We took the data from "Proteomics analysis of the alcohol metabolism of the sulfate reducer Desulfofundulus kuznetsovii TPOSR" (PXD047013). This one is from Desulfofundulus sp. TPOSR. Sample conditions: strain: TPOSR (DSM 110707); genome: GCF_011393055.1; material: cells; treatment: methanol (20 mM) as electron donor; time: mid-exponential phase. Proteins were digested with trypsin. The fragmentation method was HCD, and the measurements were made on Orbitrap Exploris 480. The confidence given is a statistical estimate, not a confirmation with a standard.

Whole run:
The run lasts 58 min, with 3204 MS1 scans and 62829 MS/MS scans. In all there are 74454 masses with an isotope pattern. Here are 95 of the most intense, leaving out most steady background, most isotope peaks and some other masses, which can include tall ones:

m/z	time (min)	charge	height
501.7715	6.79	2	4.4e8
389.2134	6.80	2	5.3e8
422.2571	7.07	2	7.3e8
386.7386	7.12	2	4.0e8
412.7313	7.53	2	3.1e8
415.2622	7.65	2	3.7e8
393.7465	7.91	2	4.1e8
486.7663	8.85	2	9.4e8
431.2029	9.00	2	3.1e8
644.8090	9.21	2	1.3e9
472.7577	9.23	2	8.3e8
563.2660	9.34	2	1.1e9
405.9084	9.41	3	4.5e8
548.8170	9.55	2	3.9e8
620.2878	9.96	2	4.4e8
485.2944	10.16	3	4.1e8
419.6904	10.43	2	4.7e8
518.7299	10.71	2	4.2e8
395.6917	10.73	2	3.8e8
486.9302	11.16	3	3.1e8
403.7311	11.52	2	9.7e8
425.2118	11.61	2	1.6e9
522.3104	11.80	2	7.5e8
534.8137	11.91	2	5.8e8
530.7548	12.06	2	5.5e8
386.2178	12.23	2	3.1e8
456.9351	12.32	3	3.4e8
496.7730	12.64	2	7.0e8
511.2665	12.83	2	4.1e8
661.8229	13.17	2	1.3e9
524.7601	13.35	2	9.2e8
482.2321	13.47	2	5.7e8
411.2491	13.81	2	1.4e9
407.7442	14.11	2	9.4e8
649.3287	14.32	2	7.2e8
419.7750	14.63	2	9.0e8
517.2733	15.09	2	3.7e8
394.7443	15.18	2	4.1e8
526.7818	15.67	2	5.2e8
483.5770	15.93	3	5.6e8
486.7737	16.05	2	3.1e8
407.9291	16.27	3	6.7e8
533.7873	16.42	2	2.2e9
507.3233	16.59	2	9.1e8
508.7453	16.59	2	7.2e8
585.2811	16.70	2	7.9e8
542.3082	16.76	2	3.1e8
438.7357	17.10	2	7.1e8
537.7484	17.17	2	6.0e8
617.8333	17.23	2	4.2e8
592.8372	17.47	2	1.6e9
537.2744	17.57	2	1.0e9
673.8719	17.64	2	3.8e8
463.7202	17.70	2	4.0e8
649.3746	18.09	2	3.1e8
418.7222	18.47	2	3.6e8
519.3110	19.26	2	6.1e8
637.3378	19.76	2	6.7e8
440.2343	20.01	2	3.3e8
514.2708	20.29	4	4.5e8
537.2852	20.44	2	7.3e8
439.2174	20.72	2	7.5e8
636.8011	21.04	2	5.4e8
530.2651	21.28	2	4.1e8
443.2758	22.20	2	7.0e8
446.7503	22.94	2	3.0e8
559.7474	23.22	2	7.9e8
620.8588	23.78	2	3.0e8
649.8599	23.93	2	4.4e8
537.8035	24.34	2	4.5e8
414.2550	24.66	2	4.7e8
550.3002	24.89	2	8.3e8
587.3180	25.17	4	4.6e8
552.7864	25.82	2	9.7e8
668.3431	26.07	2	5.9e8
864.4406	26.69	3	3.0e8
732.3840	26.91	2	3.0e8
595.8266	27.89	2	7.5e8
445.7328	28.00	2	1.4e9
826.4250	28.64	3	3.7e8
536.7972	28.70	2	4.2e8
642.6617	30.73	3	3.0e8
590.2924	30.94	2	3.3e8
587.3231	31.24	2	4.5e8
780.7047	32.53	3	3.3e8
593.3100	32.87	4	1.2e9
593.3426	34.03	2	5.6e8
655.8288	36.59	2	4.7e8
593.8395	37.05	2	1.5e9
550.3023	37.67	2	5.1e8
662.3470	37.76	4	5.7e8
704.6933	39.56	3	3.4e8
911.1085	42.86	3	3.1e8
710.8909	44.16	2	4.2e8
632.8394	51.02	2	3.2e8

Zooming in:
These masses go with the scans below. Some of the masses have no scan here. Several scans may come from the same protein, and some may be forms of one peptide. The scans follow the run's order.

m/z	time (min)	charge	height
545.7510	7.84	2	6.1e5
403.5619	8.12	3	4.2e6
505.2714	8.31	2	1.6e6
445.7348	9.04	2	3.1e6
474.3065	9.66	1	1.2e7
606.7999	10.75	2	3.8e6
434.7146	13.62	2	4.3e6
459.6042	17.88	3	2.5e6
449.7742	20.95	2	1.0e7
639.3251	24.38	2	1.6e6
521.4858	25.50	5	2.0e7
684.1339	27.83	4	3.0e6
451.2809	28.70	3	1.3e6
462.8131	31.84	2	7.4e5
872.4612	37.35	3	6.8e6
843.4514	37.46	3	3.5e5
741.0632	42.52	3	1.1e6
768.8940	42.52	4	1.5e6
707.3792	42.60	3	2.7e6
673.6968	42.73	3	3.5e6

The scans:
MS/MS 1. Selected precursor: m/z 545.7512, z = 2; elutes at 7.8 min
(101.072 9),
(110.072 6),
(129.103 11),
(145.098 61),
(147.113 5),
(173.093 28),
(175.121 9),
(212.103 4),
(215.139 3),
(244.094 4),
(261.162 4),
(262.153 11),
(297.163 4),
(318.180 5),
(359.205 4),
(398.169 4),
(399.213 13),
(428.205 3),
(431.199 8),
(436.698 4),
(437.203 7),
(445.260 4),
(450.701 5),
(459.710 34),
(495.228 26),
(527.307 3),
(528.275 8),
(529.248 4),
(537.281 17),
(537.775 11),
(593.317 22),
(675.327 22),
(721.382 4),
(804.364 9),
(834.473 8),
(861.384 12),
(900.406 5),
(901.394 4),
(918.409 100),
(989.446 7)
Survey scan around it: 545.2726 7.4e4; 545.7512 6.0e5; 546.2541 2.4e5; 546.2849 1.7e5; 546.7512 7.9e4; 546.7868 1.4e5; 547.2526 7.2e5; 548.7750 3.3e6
Suggested sequence: TAGGEEFHSR
Probability: 0.99
Protein: Alkyl hydroperoxide reductase subunit F (SAMN02745219_00115, A0A1M6AE77, Desulfofundulus thermosubterraneus)
Marked peaks: {"110.072": "imm. H", "145.098": "a2", "173.093": "b2", "175.121": "y1", "212.103": "b3-18", "244.094": "GGE internal", "262.153": "y2", "398.169": "b5-18", "399.213": "y3", "431.199": "y7^2", "450.701": "y8-18^2", "459.710": "y8^2", "495.228": "y9^2", "528.275": "y4-18", "529.248": "y4-17", "675.327": "y5", "804.364": "y6", "861.384": "y7", "900.406": "y8-18", "901.394": "y8-17", "918.409": "y8", "989.446": "y9"}

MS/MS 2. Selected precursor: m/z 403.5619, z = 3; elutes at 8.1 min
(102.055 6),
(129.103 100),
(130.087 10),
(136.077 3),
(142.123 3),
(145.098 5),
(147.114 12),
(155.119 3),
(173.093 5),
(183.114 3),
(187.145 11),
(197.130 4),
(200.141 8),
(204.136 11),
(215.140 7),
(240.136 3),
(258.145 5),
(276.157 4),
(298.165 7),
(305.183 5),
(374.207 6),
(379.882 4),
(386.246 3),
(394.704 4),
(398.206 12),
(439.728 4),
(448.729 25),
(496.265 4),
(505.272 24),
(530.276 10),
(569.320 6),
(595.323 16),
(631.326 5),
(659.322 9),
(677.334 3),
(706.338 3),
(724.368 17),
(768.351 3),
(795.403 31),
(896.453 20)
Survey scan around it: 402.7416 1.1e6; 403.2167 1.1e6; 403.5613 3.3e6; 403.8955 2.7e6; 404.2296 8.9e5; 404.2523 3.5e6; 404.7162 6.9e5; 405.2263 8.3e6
Suggested sequence: AKLTAEYREK
Probability: 0.99
Protein: Propionyl-CoA carboxylase beta chain (SAMN02745219_00417, A0A1M6BJH0, Desulfofundulus thermosubterraneus)
Marked peaks: {"102.055": "imm. E", "129.103": "y1-18", "130.087": "y1-17", "136.077": "imm. Y", "145.098": "TA-28 internal", "147.114": "y1", "173.093": "TA internal", "183.114": "b2-17", "187.145": "LT-28 internal", "197.130": "LT-18 internal", "200.141": "b2", "215.140": "LT internal", "258.145": "y2-18", "276.157": "y2", "298.165": "y4^2", "379.882": "y9^3", "398.206": "y6^2", "439.728": "y7-18^2", "448.729": "y7^2", "496.265": "y8-18^2", "505.272": "y8^2", "569.320": "y9^2", "595.323": "y4", "724.368": "y5", "795.403": "y6", "896.453": "y7"}

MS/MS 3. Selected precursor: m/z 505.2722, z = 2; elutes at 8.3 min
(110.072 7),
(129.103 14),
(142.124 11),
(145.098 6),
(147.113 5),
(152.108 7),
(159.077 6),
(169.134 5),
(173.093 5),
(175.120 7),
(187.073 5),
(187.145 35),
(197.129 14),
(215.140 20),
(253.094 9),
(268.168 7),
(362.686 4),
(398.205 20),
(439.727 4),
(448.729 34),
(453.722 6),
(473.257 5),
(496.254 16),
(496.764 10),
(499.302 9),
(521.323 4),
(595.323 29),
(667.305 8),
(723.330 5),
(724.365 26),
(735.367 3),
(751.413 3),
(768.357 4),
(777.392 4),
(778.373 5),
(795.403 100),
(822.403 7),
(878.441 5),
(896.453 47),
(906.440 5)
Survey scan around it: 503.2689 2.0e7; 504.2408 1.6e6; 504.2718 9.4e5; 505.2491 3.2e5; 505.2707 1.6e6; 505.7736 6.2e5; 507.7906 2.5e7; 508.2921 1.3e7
Relative to scan 2, the neutral mass is about 199.13 Da lighter. Recurring here: that scan's y1, y4, y5, y6, y6^2, y7 and y7^2.
Suggested sequence: LTAEYREK
Probability: 0.99
Protein: Propionyl-CoA carboxylase beta chain (SAMN02745219_00417, A0A1M6BJH0, Desulfofundulus thermosubterraneus)
Marked peaks: {"129.103": "y1-18", "145.098": "TA-28 internal", "147.113": "y1", "173.093": "TA internal", "187.145": "a2", "197.129": "b2-18", "215.140": "b2", "268.168": "b3-18", "362.686": "y5^2", "398.205": "y6^2", "439.727": "y7-18^2", "448.729": "y7^2", "595.323": "y4", "724.365": "y5", "777.392": "y6-18", "778.373": "y6-17", "795.403": "y6", "878.441": "y7-18", "896.453": "y7"}

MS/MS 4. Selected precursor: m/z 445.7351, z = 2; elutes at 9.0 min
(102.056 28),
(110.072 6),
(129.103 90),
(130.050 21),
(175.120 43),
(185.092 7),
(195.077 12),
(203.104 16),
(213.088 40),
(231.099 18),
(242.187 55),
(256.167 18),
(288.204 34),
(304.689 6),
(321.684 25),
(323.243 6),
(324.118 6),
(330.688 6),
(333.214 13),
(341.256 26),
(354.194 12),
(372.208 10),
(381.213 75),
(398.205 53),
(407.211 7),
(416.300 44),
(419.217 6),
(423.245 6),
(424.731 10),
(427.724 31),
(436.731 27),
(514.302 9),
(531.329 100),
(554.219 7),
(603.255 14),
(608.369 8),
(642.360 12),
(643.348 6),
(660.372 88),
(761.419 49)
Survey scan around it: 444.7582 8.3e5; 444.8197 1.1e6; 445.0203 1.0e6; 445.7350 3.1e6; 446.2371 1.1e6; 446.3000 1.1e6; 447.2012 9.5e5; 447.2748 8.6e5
Suggested sequence: [+42.0106]-STEDKIR
Probability: 0.99
Protein: Quinolinate synthase (nadA, A0A1M6DZT5, Desulfofundulus thermosubterraneus)
Marked peaks: {"102.056": "a1", "130.050": "b1", "175.120": "y1", "203.104": "a2", "213.088": "b2-18", "231.099": "b2", "242.187": "KI internal", "288.204": "y2", "321.684": "y5-18^2", "330.688": "y5^2", "372.208": "y6-18^2", "381.213": "y6^2", "416.300": "y3", "436.731": "precursor-18^2", "514.302": "y4-17", "531.329": "y4", "642.360": "y5-18", "643.348": "y5-17", "660.372": "y5", "761.419": "y6"}

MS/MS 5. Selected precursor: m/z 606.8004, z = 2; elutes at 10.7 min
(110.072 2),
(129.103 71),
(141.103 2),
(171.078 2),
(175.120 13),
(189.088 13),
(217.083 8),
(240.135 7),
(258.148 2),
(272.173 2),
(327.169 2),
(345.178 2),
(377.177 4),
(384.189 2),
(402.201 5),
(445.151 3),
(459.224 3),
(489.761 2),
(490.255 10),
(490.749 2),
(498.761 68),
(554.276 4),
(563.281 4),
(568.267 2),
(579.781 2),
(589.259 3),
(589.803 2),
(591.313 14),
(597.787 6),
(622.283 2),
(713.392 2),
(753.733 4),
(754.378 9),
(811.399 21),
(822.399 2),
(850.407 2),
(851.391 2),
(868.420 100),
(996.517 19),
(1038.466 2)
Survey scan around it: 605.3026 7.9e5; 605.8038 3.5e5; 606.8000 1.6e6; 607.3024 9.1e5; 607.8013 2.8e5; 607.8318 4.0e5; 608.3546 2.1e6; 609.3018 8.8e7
Suggested sequence: SEKGGYTLSDR
Probability: 0.99
Protein: Tungstate transport system substrate-binding protein (SAMN02745219_01144, A0A1M6E8P0, Desulfofundulus thermosubterraneus)
Marked peaks: {"175.120": "y1", "189.088": "a2", "217.083": "b2", "240.135": "EK-18 internal", "258.148": "EK internal", "327.169": "b3-18", "345.178": "b3", "377.177": "y3", "384.189": "b4-18", "402.201": "b4", "459.224": "b5", "489.761": "y9-18^2", "498.761": "y9^2", "554.276": "y10-18^2", "563.281": "y10^2", "591.313": "y5", "622.283": "b6", "754.378": "y6", "811.399": "y7", "850.407": "y8-18", "851.391": "y8-17", "868.420": "y8", "996.517": "y9"}

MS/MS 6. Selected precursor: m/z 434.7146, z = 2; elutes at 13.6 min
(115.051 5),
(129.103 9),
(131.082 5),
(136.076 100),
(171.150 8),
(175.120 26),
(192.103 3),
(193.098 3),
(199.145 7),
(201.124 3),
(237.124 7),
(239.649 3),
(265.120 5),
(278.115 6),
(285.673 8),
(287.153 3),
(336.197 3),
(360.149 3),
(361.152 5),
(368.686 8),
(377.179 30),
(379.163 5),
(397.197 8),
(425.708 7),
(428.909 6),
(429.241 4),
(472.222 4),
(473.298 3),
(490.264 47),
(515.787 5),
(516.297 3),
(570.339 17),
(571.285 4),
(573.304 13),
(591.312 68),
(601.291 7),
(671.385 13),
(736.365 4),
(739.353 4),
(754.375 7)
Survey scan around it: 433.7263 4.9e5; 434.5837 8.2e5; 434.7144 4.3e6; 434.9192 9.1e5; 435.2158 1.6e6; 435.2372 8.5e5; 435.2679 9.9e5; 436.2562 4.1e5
Compared with scan 5, this peptide measures about 344.17 Da lighter. Shared peaks include that scan's y1, y3, y5 and y6. Shifted by that mass: scan 5's b5 to 115.051 (b2 here), b6 to 278.115 (b3 here).
Suggested sequence: GGYTLSDR
Probability: 0.99
Protein: Tungstate transport system substrate-binding protein (SAMN02745219_01144, A0A1M6E8P0, Desulfofundulus thermosubterraneus)
Marked peaks: {"115.051": "b2", "136.076": "imm. Y", "175.120": "y1", "201.124": "LS internal", "237.124": "y4-17^2", "265.120": "YT internal", "278.115": "b3", "287.153": "y5-18^2", "360.149": "y3-17", "361.152": "b4-18", "368.686": "y6-18^2", "377.179": "y3", "379.163": "b4", "397.197": "y7-18^2", "425.708": "precursor-18^2", "490.264": "y4", "573.304": "y5-18", "591.312": "y5", "736.365": "y6-18", "754.375": "y6"}

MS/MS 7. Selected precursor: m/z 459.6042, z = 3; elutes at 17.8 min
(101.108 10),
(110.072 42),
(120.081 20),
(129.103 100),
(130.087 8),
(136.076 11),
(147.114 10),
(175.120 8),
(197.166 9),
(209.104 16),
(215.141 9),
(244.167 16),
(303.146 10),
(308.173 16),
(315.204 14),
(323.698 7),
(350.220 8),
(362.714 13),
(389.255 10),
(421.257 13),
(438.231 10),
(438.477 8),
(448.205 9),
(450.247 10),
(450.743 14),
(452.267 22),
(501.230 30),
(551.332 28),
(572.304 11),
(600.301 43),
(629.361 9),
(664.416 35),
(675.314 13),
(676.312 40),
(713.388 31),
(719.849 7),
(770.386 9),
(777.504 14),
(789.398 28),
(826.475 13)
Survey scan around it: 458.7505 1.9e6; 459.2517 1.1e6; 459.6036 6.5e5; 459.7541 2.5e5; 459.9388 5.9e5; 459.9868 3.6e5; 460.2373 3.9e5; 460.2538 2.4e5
Suggested sequence: KGEADVLLVHAPK
Probability: 0.99
Protein: Tungstate transport system substrate-binding protein (SAMN02745219_01144, A0A1M6E8P0, Desulfofundulus thermosubterraneus)
Marked peaks: {"101.108": "a1", "110.072": "imm. H", "129.103": "y1-18", "130.087": "y1-17", "147.114": "y1", "209.104": "HA internal", "244.167": "y2", "308.173": "VHA internal", "315.204": "y3", "350.220": "LVH internal", "389.255": "y7^2", "421.257": "LVHA internal", "452.267": "y4", "501.230": "b5", "551.332": "y5", "572.304": "a6", "600.301": "b6", "664.416": "y6", "713.388": "b7", "777.504": "y7", "826.475": "b8"}

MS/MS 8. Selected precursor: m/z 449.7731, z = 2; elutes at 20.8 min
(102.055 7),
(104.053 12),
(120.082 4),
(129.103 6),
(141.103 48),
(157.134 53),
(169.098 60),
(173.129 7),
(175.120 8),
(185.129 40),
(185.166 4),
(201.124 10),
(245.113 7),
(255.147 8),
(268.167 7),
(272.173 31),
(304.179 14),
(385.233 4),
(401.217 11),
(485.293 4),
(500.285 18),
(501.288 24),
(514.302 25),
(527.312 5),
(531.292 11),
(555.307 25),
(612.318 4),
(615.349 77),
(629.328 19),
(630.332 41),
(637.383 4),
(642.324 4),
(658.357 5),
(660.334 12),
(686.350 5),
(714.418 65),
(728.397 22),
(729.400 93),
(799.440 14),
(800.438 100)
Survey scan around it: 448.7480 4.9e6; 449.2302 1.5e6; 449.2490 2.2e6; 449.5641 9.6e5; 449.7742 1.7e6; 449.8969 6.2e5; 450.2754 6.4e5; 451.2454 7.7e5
Suggested sequence: ALVTLEPR
Probability: 0.99
Protein: Quinolinate synthase (nadA, A0A1M6DZT5, Desulfofundulus thermosubterraneus)
Marked peaks: {"102.055": "imm. E", "157.134": "a2", "175.120": "y1", "185.129": "b2", "255.147": "y2-17", "272.173": "y2", "401.217": "y3", "514.302": "y4", "615.349": "y5", "714.418": "y6"}
Probable co-eluting peptide: RFPPGMEEQVR, 3+, precursor 449.23. Ions: b2 304.179, y4 531.292, b5 555.307, y5 660.334, b6 686.350

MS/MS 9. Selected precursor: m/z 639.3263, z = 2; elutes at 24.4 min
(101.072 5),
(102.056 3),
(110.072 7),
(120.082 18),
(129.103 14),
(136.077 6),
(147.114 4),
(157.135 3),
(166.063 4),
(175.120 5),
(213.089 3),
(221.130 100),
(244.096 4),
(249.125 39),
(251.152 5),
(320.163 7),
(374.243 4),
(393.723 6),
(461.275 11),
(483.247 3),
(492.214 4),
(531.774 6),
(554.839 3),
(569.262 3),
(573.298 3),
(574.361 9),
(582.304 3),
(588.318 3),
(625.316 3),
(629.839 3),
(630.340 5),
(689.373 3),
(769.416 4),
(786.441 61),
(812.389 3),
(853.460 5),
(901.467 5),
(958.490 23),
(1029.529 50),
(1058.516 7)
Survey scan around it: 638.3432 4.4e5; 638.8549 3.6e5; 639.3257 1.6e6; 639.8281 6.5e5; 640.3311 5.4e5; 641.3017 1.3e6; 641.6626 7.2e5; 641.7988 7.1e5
Suggested sequence: TFAGDPDISNLK
Probability: 0.99
Protein: Propionyl-CoA carboxylase beta chain (SAMN02745219_00417, A0A1M6BJH0, Desulfofundulus thermosubterraneus)
Marked peaks: {"120.082": "imm. F", "129.103": "y1-18", "147.114": "y1", "213.089": "DP internal", "221.130": "a2", "244.096": "AGD internal", "249.125": "b2", "320.163": "b3", "374.243": "y3", "393.723": "y7^2", "461.275": "y4", "492.214": "b5", "574.361": "y5", "769.416": "y7-17", "786.441": "y7", "901.467": "y8", "958.490": "y9", "1029.529": "y10"}

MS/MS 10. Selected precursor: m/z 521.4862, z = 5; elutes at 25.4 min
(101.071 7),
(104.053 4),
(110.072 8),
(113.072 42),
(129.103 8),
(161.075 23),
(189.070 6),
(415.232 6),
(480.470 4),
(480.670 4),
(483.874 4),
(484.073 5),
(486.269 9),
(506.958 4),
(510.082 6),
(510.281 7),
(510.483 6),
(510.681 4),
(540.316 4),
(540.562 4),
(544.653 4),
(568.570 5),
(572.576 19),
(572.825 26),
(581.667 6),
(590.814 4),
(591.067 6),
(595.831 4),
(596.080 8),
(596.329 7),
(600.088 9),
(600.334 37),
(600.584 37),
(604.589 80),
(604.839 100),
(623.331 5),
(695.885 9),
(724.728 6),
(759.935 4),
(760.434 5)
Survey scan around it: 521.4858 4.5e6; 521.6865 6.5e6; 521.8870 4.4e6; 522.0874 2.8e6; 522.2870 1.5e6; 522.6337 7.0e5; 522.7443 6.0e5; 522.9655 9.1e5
Suggested sequence: GMQERLEQLKQLREQIHAGGGPK
Probability: 0.90
Protein: Propionyl-CoA carboxylase beta chain (SAMN02745219_00417, A0A1M6BJH0, Desulfofundulus thermosubterraneus)
Marked peaks: {"101.071": "imm. Q", "104.053": "imm. M", "110.072": "imm. H", "129.103": "y1-18", "161.075": "a2", "189.070": "b2", "415.232": "y5", "483.874": "y21^5", "484.073": "y21^5 M+1", "486.269": "y6", "506.958": "y14^3", "510.082": "y22^5", "510.281": "y22^5 M+1", "510.483": "y22^5 M+2", "510.681": "y22^5 M+3", "544.653": "y15^3", "623.331": "y7", "695.885": "y13^2", "759.935": "y14^2", "760.434": "y14^2 M+1"}

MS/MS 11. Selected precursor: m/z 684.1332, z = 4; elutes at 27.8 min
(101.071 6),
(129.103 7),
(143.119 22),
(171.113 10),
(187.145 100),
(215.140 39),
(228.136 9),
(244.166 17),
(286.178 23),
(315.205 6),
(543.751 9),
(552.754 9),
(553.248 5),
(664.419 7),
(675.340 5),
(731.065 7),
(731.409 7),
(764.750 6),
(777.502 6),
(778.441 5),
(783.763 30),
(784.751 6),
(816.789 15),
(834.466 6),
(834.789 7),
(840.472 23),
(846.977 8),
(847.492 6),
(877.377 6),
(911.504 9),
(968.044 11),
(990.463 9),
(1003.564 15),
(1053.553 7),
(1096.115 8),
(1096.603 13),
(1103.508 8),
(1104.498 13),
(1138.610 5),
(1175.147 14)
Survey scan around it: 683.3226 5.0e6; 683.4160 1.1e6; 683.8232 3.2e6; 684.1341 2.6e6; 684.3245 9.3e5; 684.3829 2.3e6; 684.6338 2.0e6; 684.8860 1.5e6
Against scan 7, this peptide measures about 1356.71 Da heavier. Recurring here: that scan's y2, y3, y6 and y7.
Suggested sequence: TIAVGTGQALEMGKKGEADVLLVHAPK
Probability: 0.99
Protein: Tungstate transport system substrate-binding protein (SAMN02745219_01144, A0A1M6E8P0, Desulfofundulus thermosubterraneus)
Marked peaks: {"101.071": "imm. Q", "129.103": "y1-18", "143.119": "AV-28 internal", "171.113": "AV internal", "187.145": "a2", "215.140": "b2", "228.136": "AVG internal", "244.166": "y2", "286.178": "b3", "315.205": "y3", "664.419": "y6", "731.065": "y21^3", "764.750": "y22^3", "777.502": "y7", "783.763": "y23^3", "816.789": "y24^3", "840.472": "y25^3", "846.977": "y16^2", "911.504": "y17^2", "968.044": "y18^2", "1003.564": "y19^2", "1096.115": "y21^2", "1175.147": "y23^2"}

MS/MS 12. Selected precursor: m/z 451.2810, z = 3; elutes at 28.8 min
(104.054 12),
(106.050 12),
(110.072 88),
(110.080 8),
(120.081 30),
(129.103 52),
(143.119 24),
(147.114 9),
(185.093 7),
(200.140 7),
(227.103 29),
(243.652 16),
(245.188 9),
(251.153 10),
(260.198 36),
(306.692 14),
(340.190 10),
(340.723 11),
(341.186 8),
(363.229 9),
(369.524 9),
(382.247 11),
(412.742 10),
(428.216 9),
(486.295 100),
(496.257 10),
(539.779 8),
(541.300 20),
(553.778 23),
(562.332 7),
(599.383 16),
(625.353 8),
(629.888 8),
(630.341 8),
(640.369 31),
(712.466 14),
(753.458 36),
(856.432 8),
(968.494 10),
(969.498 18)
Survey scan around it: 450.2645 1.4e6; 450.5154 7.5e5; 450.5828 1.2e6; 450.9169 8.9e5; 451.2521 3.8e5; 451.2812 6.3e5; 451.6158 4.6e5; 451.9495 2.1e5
Suggested sequence: SPDKIVLLPEIK
Probability: 0.99
Protein: Quinolinate synthase (nadA, A0A1M6DZT5, Desulfofundulus thermosubterraneus)
Marked peaks: {"129.103": "y1-18", "147.114": "y1", "185.093": "b2", "243.652": "y4^2", "260.198": "y2", "340.190": "LPE internal", "341.186": "PDK internal", "428.216": "b4", "486.295": "y4", "541.300": "b5", "599.383": "y5", "640.369": "b6", "712.466": "y6", "753.458": "b7"}

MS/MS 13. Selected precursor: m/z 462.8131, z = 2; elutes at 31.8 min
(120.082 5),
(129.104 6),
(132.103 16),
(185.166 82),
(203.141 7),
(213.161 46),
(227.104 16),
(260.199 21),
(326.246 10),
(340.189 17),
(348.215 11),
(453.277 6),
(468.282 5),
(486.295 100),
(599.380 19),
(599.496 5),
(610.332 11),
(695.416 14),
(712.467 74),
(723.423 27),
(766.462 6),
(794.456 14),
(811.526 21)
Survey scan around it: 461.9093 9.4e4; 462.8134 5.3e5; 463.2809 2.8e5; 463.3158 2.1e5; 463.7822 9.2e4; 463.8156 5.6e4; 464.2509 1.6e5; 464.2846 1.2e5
Compared with scan 12, this peptide measures about 427.21 Da lighter. Shared peaks include scan 12's y2, y4, y5 and y6. Moved by the same mass: scan 12's b6 to 213.161 (b2 here), b7 to 326.246 (b3 here).
Suggested sequence: IVLLPEIK
Probability: 0.99
Protein: Quinolinate synthase (nadA, A0A1M6DZT5, Desulfofundulus thermosubterraneus)
Marked peaks: {"129.104": "y1-18", "185.166": "a2", "213.161": "b2", "227.104": "PE internal", "260.199": "y2", "326.246": "b3", "340.189": "LPE internal", "453.277": "LLPE internal", "468.282": "y4-18", "486.295": "y4", "599.380": "y5", "712.467": "y6", "811.526": "y7"}

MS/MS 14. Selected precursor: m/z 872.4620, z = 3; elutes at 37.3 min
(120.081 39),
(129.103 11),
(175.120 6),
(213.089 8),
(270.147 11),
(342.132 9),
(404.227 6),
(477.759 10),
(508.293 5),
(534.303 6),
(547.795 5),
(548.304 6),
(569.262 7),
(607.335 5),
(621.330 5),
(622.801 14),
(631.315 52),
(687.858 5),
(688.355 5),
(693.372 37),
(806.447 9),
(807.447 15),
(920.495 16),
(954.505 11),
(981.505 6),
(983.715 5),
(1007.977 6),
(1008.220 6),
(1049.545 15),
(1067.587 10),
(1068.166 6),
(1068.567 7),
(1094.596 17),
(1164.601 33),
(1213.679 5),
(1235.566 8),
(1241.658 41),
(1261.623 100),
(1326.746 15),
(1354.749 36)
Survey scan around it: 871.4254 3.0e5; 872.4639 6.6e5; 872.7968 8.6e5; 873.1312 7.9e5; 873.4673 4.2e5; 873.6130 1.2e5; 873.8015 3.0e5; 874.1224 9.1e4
Suggested sequence: SSLPEDRPVLFIPDENLGQYVAR
Probability: 0.99
Protein: Quinolinate synthase (nadA, A0A1M6DZT5, Desulfofundulus thermosubterraneus)
Marked peaks: {"120.081": "imm. F", "175.120": "y1", "213.089": "PD internal", "270.147": "b3-18", "342.132": "PED internal", "508.293": "y4", "547.795": "b10^2", "569.262": "PDENL internal", "621.330": "b11^2", "622.801": "y11-17^2", "631.315": "y11^2", "687.858": "y12^2", "688.355": "y12^2 M+1", "693.372": "y6", "806.447": "y7", "920.495": "y8", "981.505": "b9", "1049.545": "y9", "1094.596": "b10", "1164.601": "y20^2", "1241.658": "b11", "1261.623": "y11", "1326.746": "a12", "1354.749": "b12"}

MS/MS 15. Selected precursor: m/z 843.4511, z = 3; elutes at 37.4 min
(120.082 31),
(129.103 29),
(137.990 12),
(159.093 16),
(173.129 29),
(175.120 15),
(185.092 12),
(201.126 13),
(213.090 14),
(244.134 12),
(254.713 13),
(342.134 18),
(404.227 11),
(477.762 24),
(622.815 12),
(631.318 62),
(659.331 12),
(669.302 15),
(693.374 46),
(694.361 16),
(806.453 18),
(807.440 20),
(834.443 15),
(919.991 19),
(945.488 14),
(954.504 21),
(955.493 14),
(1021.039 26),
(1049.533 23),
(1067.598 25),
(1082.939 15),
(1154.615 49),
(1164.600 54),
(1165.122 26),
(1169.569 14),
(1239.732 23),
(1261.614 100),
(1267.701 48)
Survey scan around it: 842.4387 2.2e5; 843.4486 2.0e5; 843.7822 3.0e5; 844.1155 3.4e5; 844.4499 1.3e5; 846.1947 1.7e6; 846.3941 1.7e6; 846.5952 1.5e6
Against scan 14, the neutral mass is about 87.03 Da lighter. Recurring here: scan 14's y1, y6, y7, y9, y11, y11^2 and y20^2. Shifted by that mass: scan 14's b11 to 1154.615 (b10 here), b12 to 1267.701 (b11 here).
Suggested sequence: SLPEDRPVLFIPDENLGQYVAR
Probability: 0.90
Protein: Quinolinate synthase (nadA, A0A1M6DZT5, Desulfofundulus thermosubterraneus)
Marked peaks: {"120.082": "imm. F", "173.129": "a2", "175.120": "y1", "201.126": "b2", "631.318": "y11^2", "693.374": "y6", "806.453": "y7", "1049.533": "y9", "1154.615": "b10", "1164.600": "y20^2", "1261.614": "y11", "1267.701": "b11"}

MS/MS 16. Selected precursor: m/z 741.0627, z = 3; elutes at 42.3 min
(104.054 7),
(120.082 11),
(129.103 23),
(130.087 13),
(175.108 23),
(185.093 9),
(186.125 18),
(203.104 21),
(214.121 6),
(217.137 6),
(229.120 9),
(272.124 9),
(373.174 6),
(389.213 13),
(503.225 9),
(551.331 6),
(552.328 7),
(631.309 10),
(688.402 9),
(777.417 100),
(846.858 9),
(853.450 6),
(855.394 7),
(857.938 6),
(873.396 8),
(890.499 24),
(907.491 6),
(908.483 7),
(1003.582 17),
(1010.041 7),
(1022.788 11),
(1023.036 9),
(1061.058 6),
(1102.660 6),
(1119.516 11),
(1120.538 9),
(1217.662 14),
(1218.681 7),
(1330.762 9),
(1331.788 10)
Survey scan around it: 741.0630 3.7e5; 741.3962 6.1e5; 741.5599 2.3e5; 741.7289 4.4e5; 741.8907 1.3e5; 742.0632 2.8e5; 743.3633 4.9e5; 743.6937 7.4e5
Suggested sequence: TTSTQDSGLLDVLIPEFEKK
Probability: 0.90
Protein: Tungstate transport system substrate-binding protein (SAMN02745219_01144, A0A1M6E8P0, Desulfofundulus thermosubterraneus)
Marked peaks: {"120.082": "imm. F", "129.103": "y1-18", "130.087": "y1-17", "175.108": "a2", "185.093": "b2-18", "203.104": "b2", "229.120": "LD internal", "272.124": "b3-18", "373.174": "b4-18", "389.213": "y6^2", "631.309": "PEFEK internal", "777.417": "y6", "873.396": "b9-18", "890.499": "y7", "907.491": "y16-17^2", "1003.582": "y8", "1010.041": "y18^2", "1102.660": "y9", "1119.516": "b11", "1217.662": "y10", "1330.762": "y11"}

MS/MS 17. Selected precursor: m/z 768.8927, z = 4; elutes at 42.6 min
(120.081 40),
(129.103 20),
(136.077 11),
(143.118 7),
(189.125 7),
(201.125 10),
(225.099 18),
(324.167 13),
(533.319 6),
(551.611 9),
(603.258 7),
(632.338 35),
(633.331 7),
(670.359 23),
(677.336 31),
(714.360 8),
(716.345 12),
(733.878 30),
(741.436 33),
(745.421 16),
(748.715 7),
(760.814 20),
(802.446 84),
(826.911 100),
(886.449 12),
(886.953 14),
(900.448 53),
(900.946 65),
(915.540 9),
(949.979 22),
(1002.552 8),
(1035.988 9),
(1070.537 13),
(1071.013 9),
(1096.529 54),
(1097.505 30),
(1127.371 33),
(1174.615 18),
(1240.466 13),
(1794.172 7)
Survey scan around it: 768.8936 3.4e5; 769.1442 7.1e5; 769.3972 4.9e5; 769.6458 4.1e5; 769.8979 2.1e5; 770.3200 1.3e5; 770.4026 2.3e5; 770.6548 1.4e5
Suggested sequence: SHVYQRPEVQEIADFVGDSLGLSQQAAK
Probability: 0.90
Protein: Quinolinate synthase (nadA, A0A1M6DZT5, Desulfofundulus thermosubterraneus)
Marked peaks: {"120.081": "imm. F", "129.103": "y1-18", "136.077": "imm. Y", "201.125": "y2-17", "225.099": "b2", "324.167": "b3", "551.611": "b14^3", "632.338": "y6", "677.336": "b11^2", "733.878": "b12^2", "745.421": "y7", "802.446": "y8", "826.911": "b14^2", "900.448": "b15^2", "900.946": "b15^2 M+1", "915.540": "y9", "949.979": "b16^2", "1002.552": "y10", "1035.988": "b18^2", "1071.013": "b19-17^2", "1174.615": "y12"}

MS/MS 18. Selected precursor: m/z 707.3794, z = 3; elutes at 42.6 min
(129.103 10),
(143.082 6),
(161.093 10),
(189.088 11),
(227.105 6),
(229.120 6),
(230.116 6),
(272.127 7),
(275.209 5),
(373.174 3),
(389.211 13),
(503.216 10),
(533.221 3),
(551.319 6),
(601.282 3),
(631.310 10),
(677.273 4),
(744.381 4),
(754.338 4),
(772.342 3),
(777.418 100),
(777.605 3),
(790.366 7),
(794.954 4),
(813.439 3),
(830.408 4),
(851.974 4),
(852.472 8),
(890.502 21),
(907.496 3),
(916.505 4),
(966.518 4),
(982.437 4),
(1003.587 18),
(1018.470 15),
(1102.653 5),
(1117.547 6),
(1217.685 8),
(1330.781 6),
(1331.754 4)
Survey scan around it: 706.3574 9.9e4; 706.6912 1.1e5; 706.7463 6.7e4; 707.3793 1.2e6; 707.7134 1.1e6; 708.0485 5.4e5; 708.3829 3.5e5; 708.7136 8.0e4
Relative to scan 16, this peptide measures about 101.05 Da lighter. The peaks in common include that scan's y6, y6^2, y7, y8, y9, y10 and y11. Shifted by that mass: that scan's b11 to 1018.470 (b10 here).
Suggested sequence: TSTQDSGLLDVLIPEFEKK
Probability: 0.99
Protein: Tungstate transport system substrate-binding protein (SAMN02745219_01144, A0A1M6E8P0, Desulfofundulus thermosubterraneus)
Marked peaks: {"129.103": "y1-18", "161.093": "a2", "189.088": "b2", "227.105": "PE internal", "229.120": "LD internal", "230.116": "TQ internal", "272.127": "b3-18", "275.209": "y2", "373.174": "DSGL internal", "389.211": "y6^2", "503.216": "PEFE internal", "533.221": "b5", "551.319": "y4", "631.310": "PEFEK internal", "677.273": "b7", "772.342": "b8-18", "777.418": "y6", "790.366": "b8", "851.974": "y15^2", "852.472": "y15^2 M+1", "890.502": "y7", "907.496": "y16-17^2", "966.518": "y17^2", "1003.587": "y8", "1018.470": "b10", "1102.653": "y9", "1117.547": "b11", "1217.685": "y10", "1330.781": "y11"}

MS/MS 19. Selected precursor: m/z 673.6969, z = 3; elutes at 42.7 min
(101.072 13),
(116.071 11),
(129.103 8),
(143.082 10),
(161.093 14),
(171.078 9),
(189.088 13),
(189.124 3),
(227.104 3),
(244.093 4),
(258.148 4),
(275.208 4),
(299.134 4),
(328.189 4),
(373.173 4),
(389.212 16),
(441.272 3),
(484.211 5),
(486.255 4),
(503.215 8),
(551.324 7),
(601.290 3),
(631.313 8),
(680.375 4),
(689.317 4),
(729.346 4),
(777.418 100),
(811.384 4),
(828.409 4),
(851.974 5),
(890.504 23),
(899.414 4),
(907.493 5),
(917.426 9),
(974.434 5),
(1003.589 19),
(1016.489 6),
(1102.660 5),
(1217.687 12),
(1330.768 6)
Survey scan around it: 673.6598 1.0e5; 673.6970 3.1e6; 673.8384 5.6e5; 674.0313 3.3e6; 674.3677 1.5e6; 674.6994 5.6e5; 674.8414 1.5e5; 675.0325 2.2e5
Compared with scan 18, the neutral mass is about 101.05 Da lighter. Shared peaks include scan 18's y6, y6^2, y7, y8, y9, y10, y11 and y15^2. Shifted by that mass: that scan's b8 to 689.317 (b7 here), b10 to 917.426 (b9 here), b11 to 1016.489 (b10 here).
Suggested sequence: STQDSGLLDVLIPEFEKK
Probability: 0.99
Protein: Tungstate transport system substrate-binding protein (SAMN02745219_01144, A0A1M6E8P0, Desulfofundulus thermosubterraneus)
Marked peaks: {"101.072": "imm. Q", "129.103": "y1-18", "161.093": "a2", "171.078": "b2-18", "189.088": "b2", "227.104": "PE internal", "244.093": "QD internal", "258.148": "EK internal", "275.208": "y2", "299.134": "b3-18", "328.189": "LDV internal", "373.173": "DSGL internal", "389.212": "y6^2", "441.272": "LLDV internal", "503.215": "PEFE internal", "551.324": "y4", "631.313": "PEFEK internal", "689.317": "b7", "777.418": "y6", "851.974": "y15^2", "890.504": "y7", "899.414": "b9-18", "907.493": "y16-17^2", "917.426": "b9", "1003.589": "y8", "1016.489": "b10", "1102.660": "y9", "1217.687": "y10", "1330.768": "y11"}

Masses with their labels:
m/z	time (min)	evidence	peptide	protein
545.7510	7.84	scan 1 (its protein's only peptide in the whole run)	TAGGEEFHSR	Alkyl hydroperoxide reductase subunit F (A0A1M6AE77) (rests on one peptide)
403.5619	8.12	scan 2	AKLTAEYREK	Propionyl-CoA carboxylase beta chain (A0A1M6BJH0)
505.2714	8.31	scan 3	LTAEYREK	Propionyl-CoA carboxylase beta chain (A0A1M6BJH0)
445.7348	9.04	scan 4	[+42.0106]-STEDKIR	nadA
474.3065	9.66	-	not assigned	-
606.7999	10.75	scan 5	SEKGGYTLSDR	Tungstate transport system substrate-binding protein (A0A1M6E8P0)
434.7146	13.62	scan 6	GGYTLSDR	Tungstate transport system substrate-binding protein (A0A1M6E8P0)
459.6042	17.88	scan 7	KGEADVLLVHAPK	Tungstate transport system substrate-binding protein (A0A1M6E8P0)
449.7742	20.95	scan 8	ALVTLEPR	nadA
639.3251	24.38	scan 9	TFAGDPDISNLK	Propionyl-CoA carboxylase beta chain (A0A1M6BJH0)
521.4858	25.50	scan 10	GMQERLEQLKQLREQIHAGGGPK	Propionyl-CoA carboxylase beta chain (A0A1M6BJH0)
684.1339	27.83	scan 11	TIAVGTGQALEMGKKGEADVLLVHAPK	Tungstate transport system substrate-binding protein (A0A1M6E8P0)
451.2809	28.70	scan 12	SPDKIVLLPEIK	nadA
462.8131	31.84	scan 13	IVLLPEIK	nadA
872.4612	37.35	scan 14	SSLPEDRPVLFIPDENLGQYVAR	nadA
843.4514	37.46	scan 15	SLPEDRPVLFIPDENLGQYVAR	nadA
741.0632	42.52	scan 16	TTSTQDSGLLDVLIPEFEKK	Tungstate transport system substrate-binding protein (A0A1M6E8P0)
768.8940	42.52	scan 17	SHVYQRPEVQEIADFVGDSLGLSQQAAK	nadA
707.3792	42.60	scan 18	TSTQDSGLLDVLIPEFEKK	Tungstate transport system substrate-binding protein (A0A1M6E8P0)
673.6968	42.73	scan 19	STQDSGLLDVLIPEFEKK	Tungstate transport system substrate-binding protein (A0A1M6E8P0)

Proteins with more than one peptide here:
- Scans 2, 3, 9 and 10: 4 peptides of Propionyl-CoA carboxylase beta chain (SAMN02745219_00417, A0A1M6BJH0, Desulfofundulus thermosubterraneus). These scans cover residues 2-24, 55-66 and 452-461 of its 511 residues.
- Scans 4, 8, 12, 13, 14, 15 and 17: 7 peptides of Quinolinate synthase (nadA, A0A1M6DZT5, Desulfofundulus thermosubterraneus). These scans cover residues 2-8, 27-54, 76-87, 141-163 and 278-285 of its 307 residues.
- Scans 5, 6, 7, 11, 16, 18 and 19: 7 peptides of Tungstate transport system substrate-binding protein (SAMN02745219_01144, A0A1M6E8P0, Desulfofundulus thermosubterraneus). These scans cover residues 51-70, 77-103 and 201-211 of its 299 residues.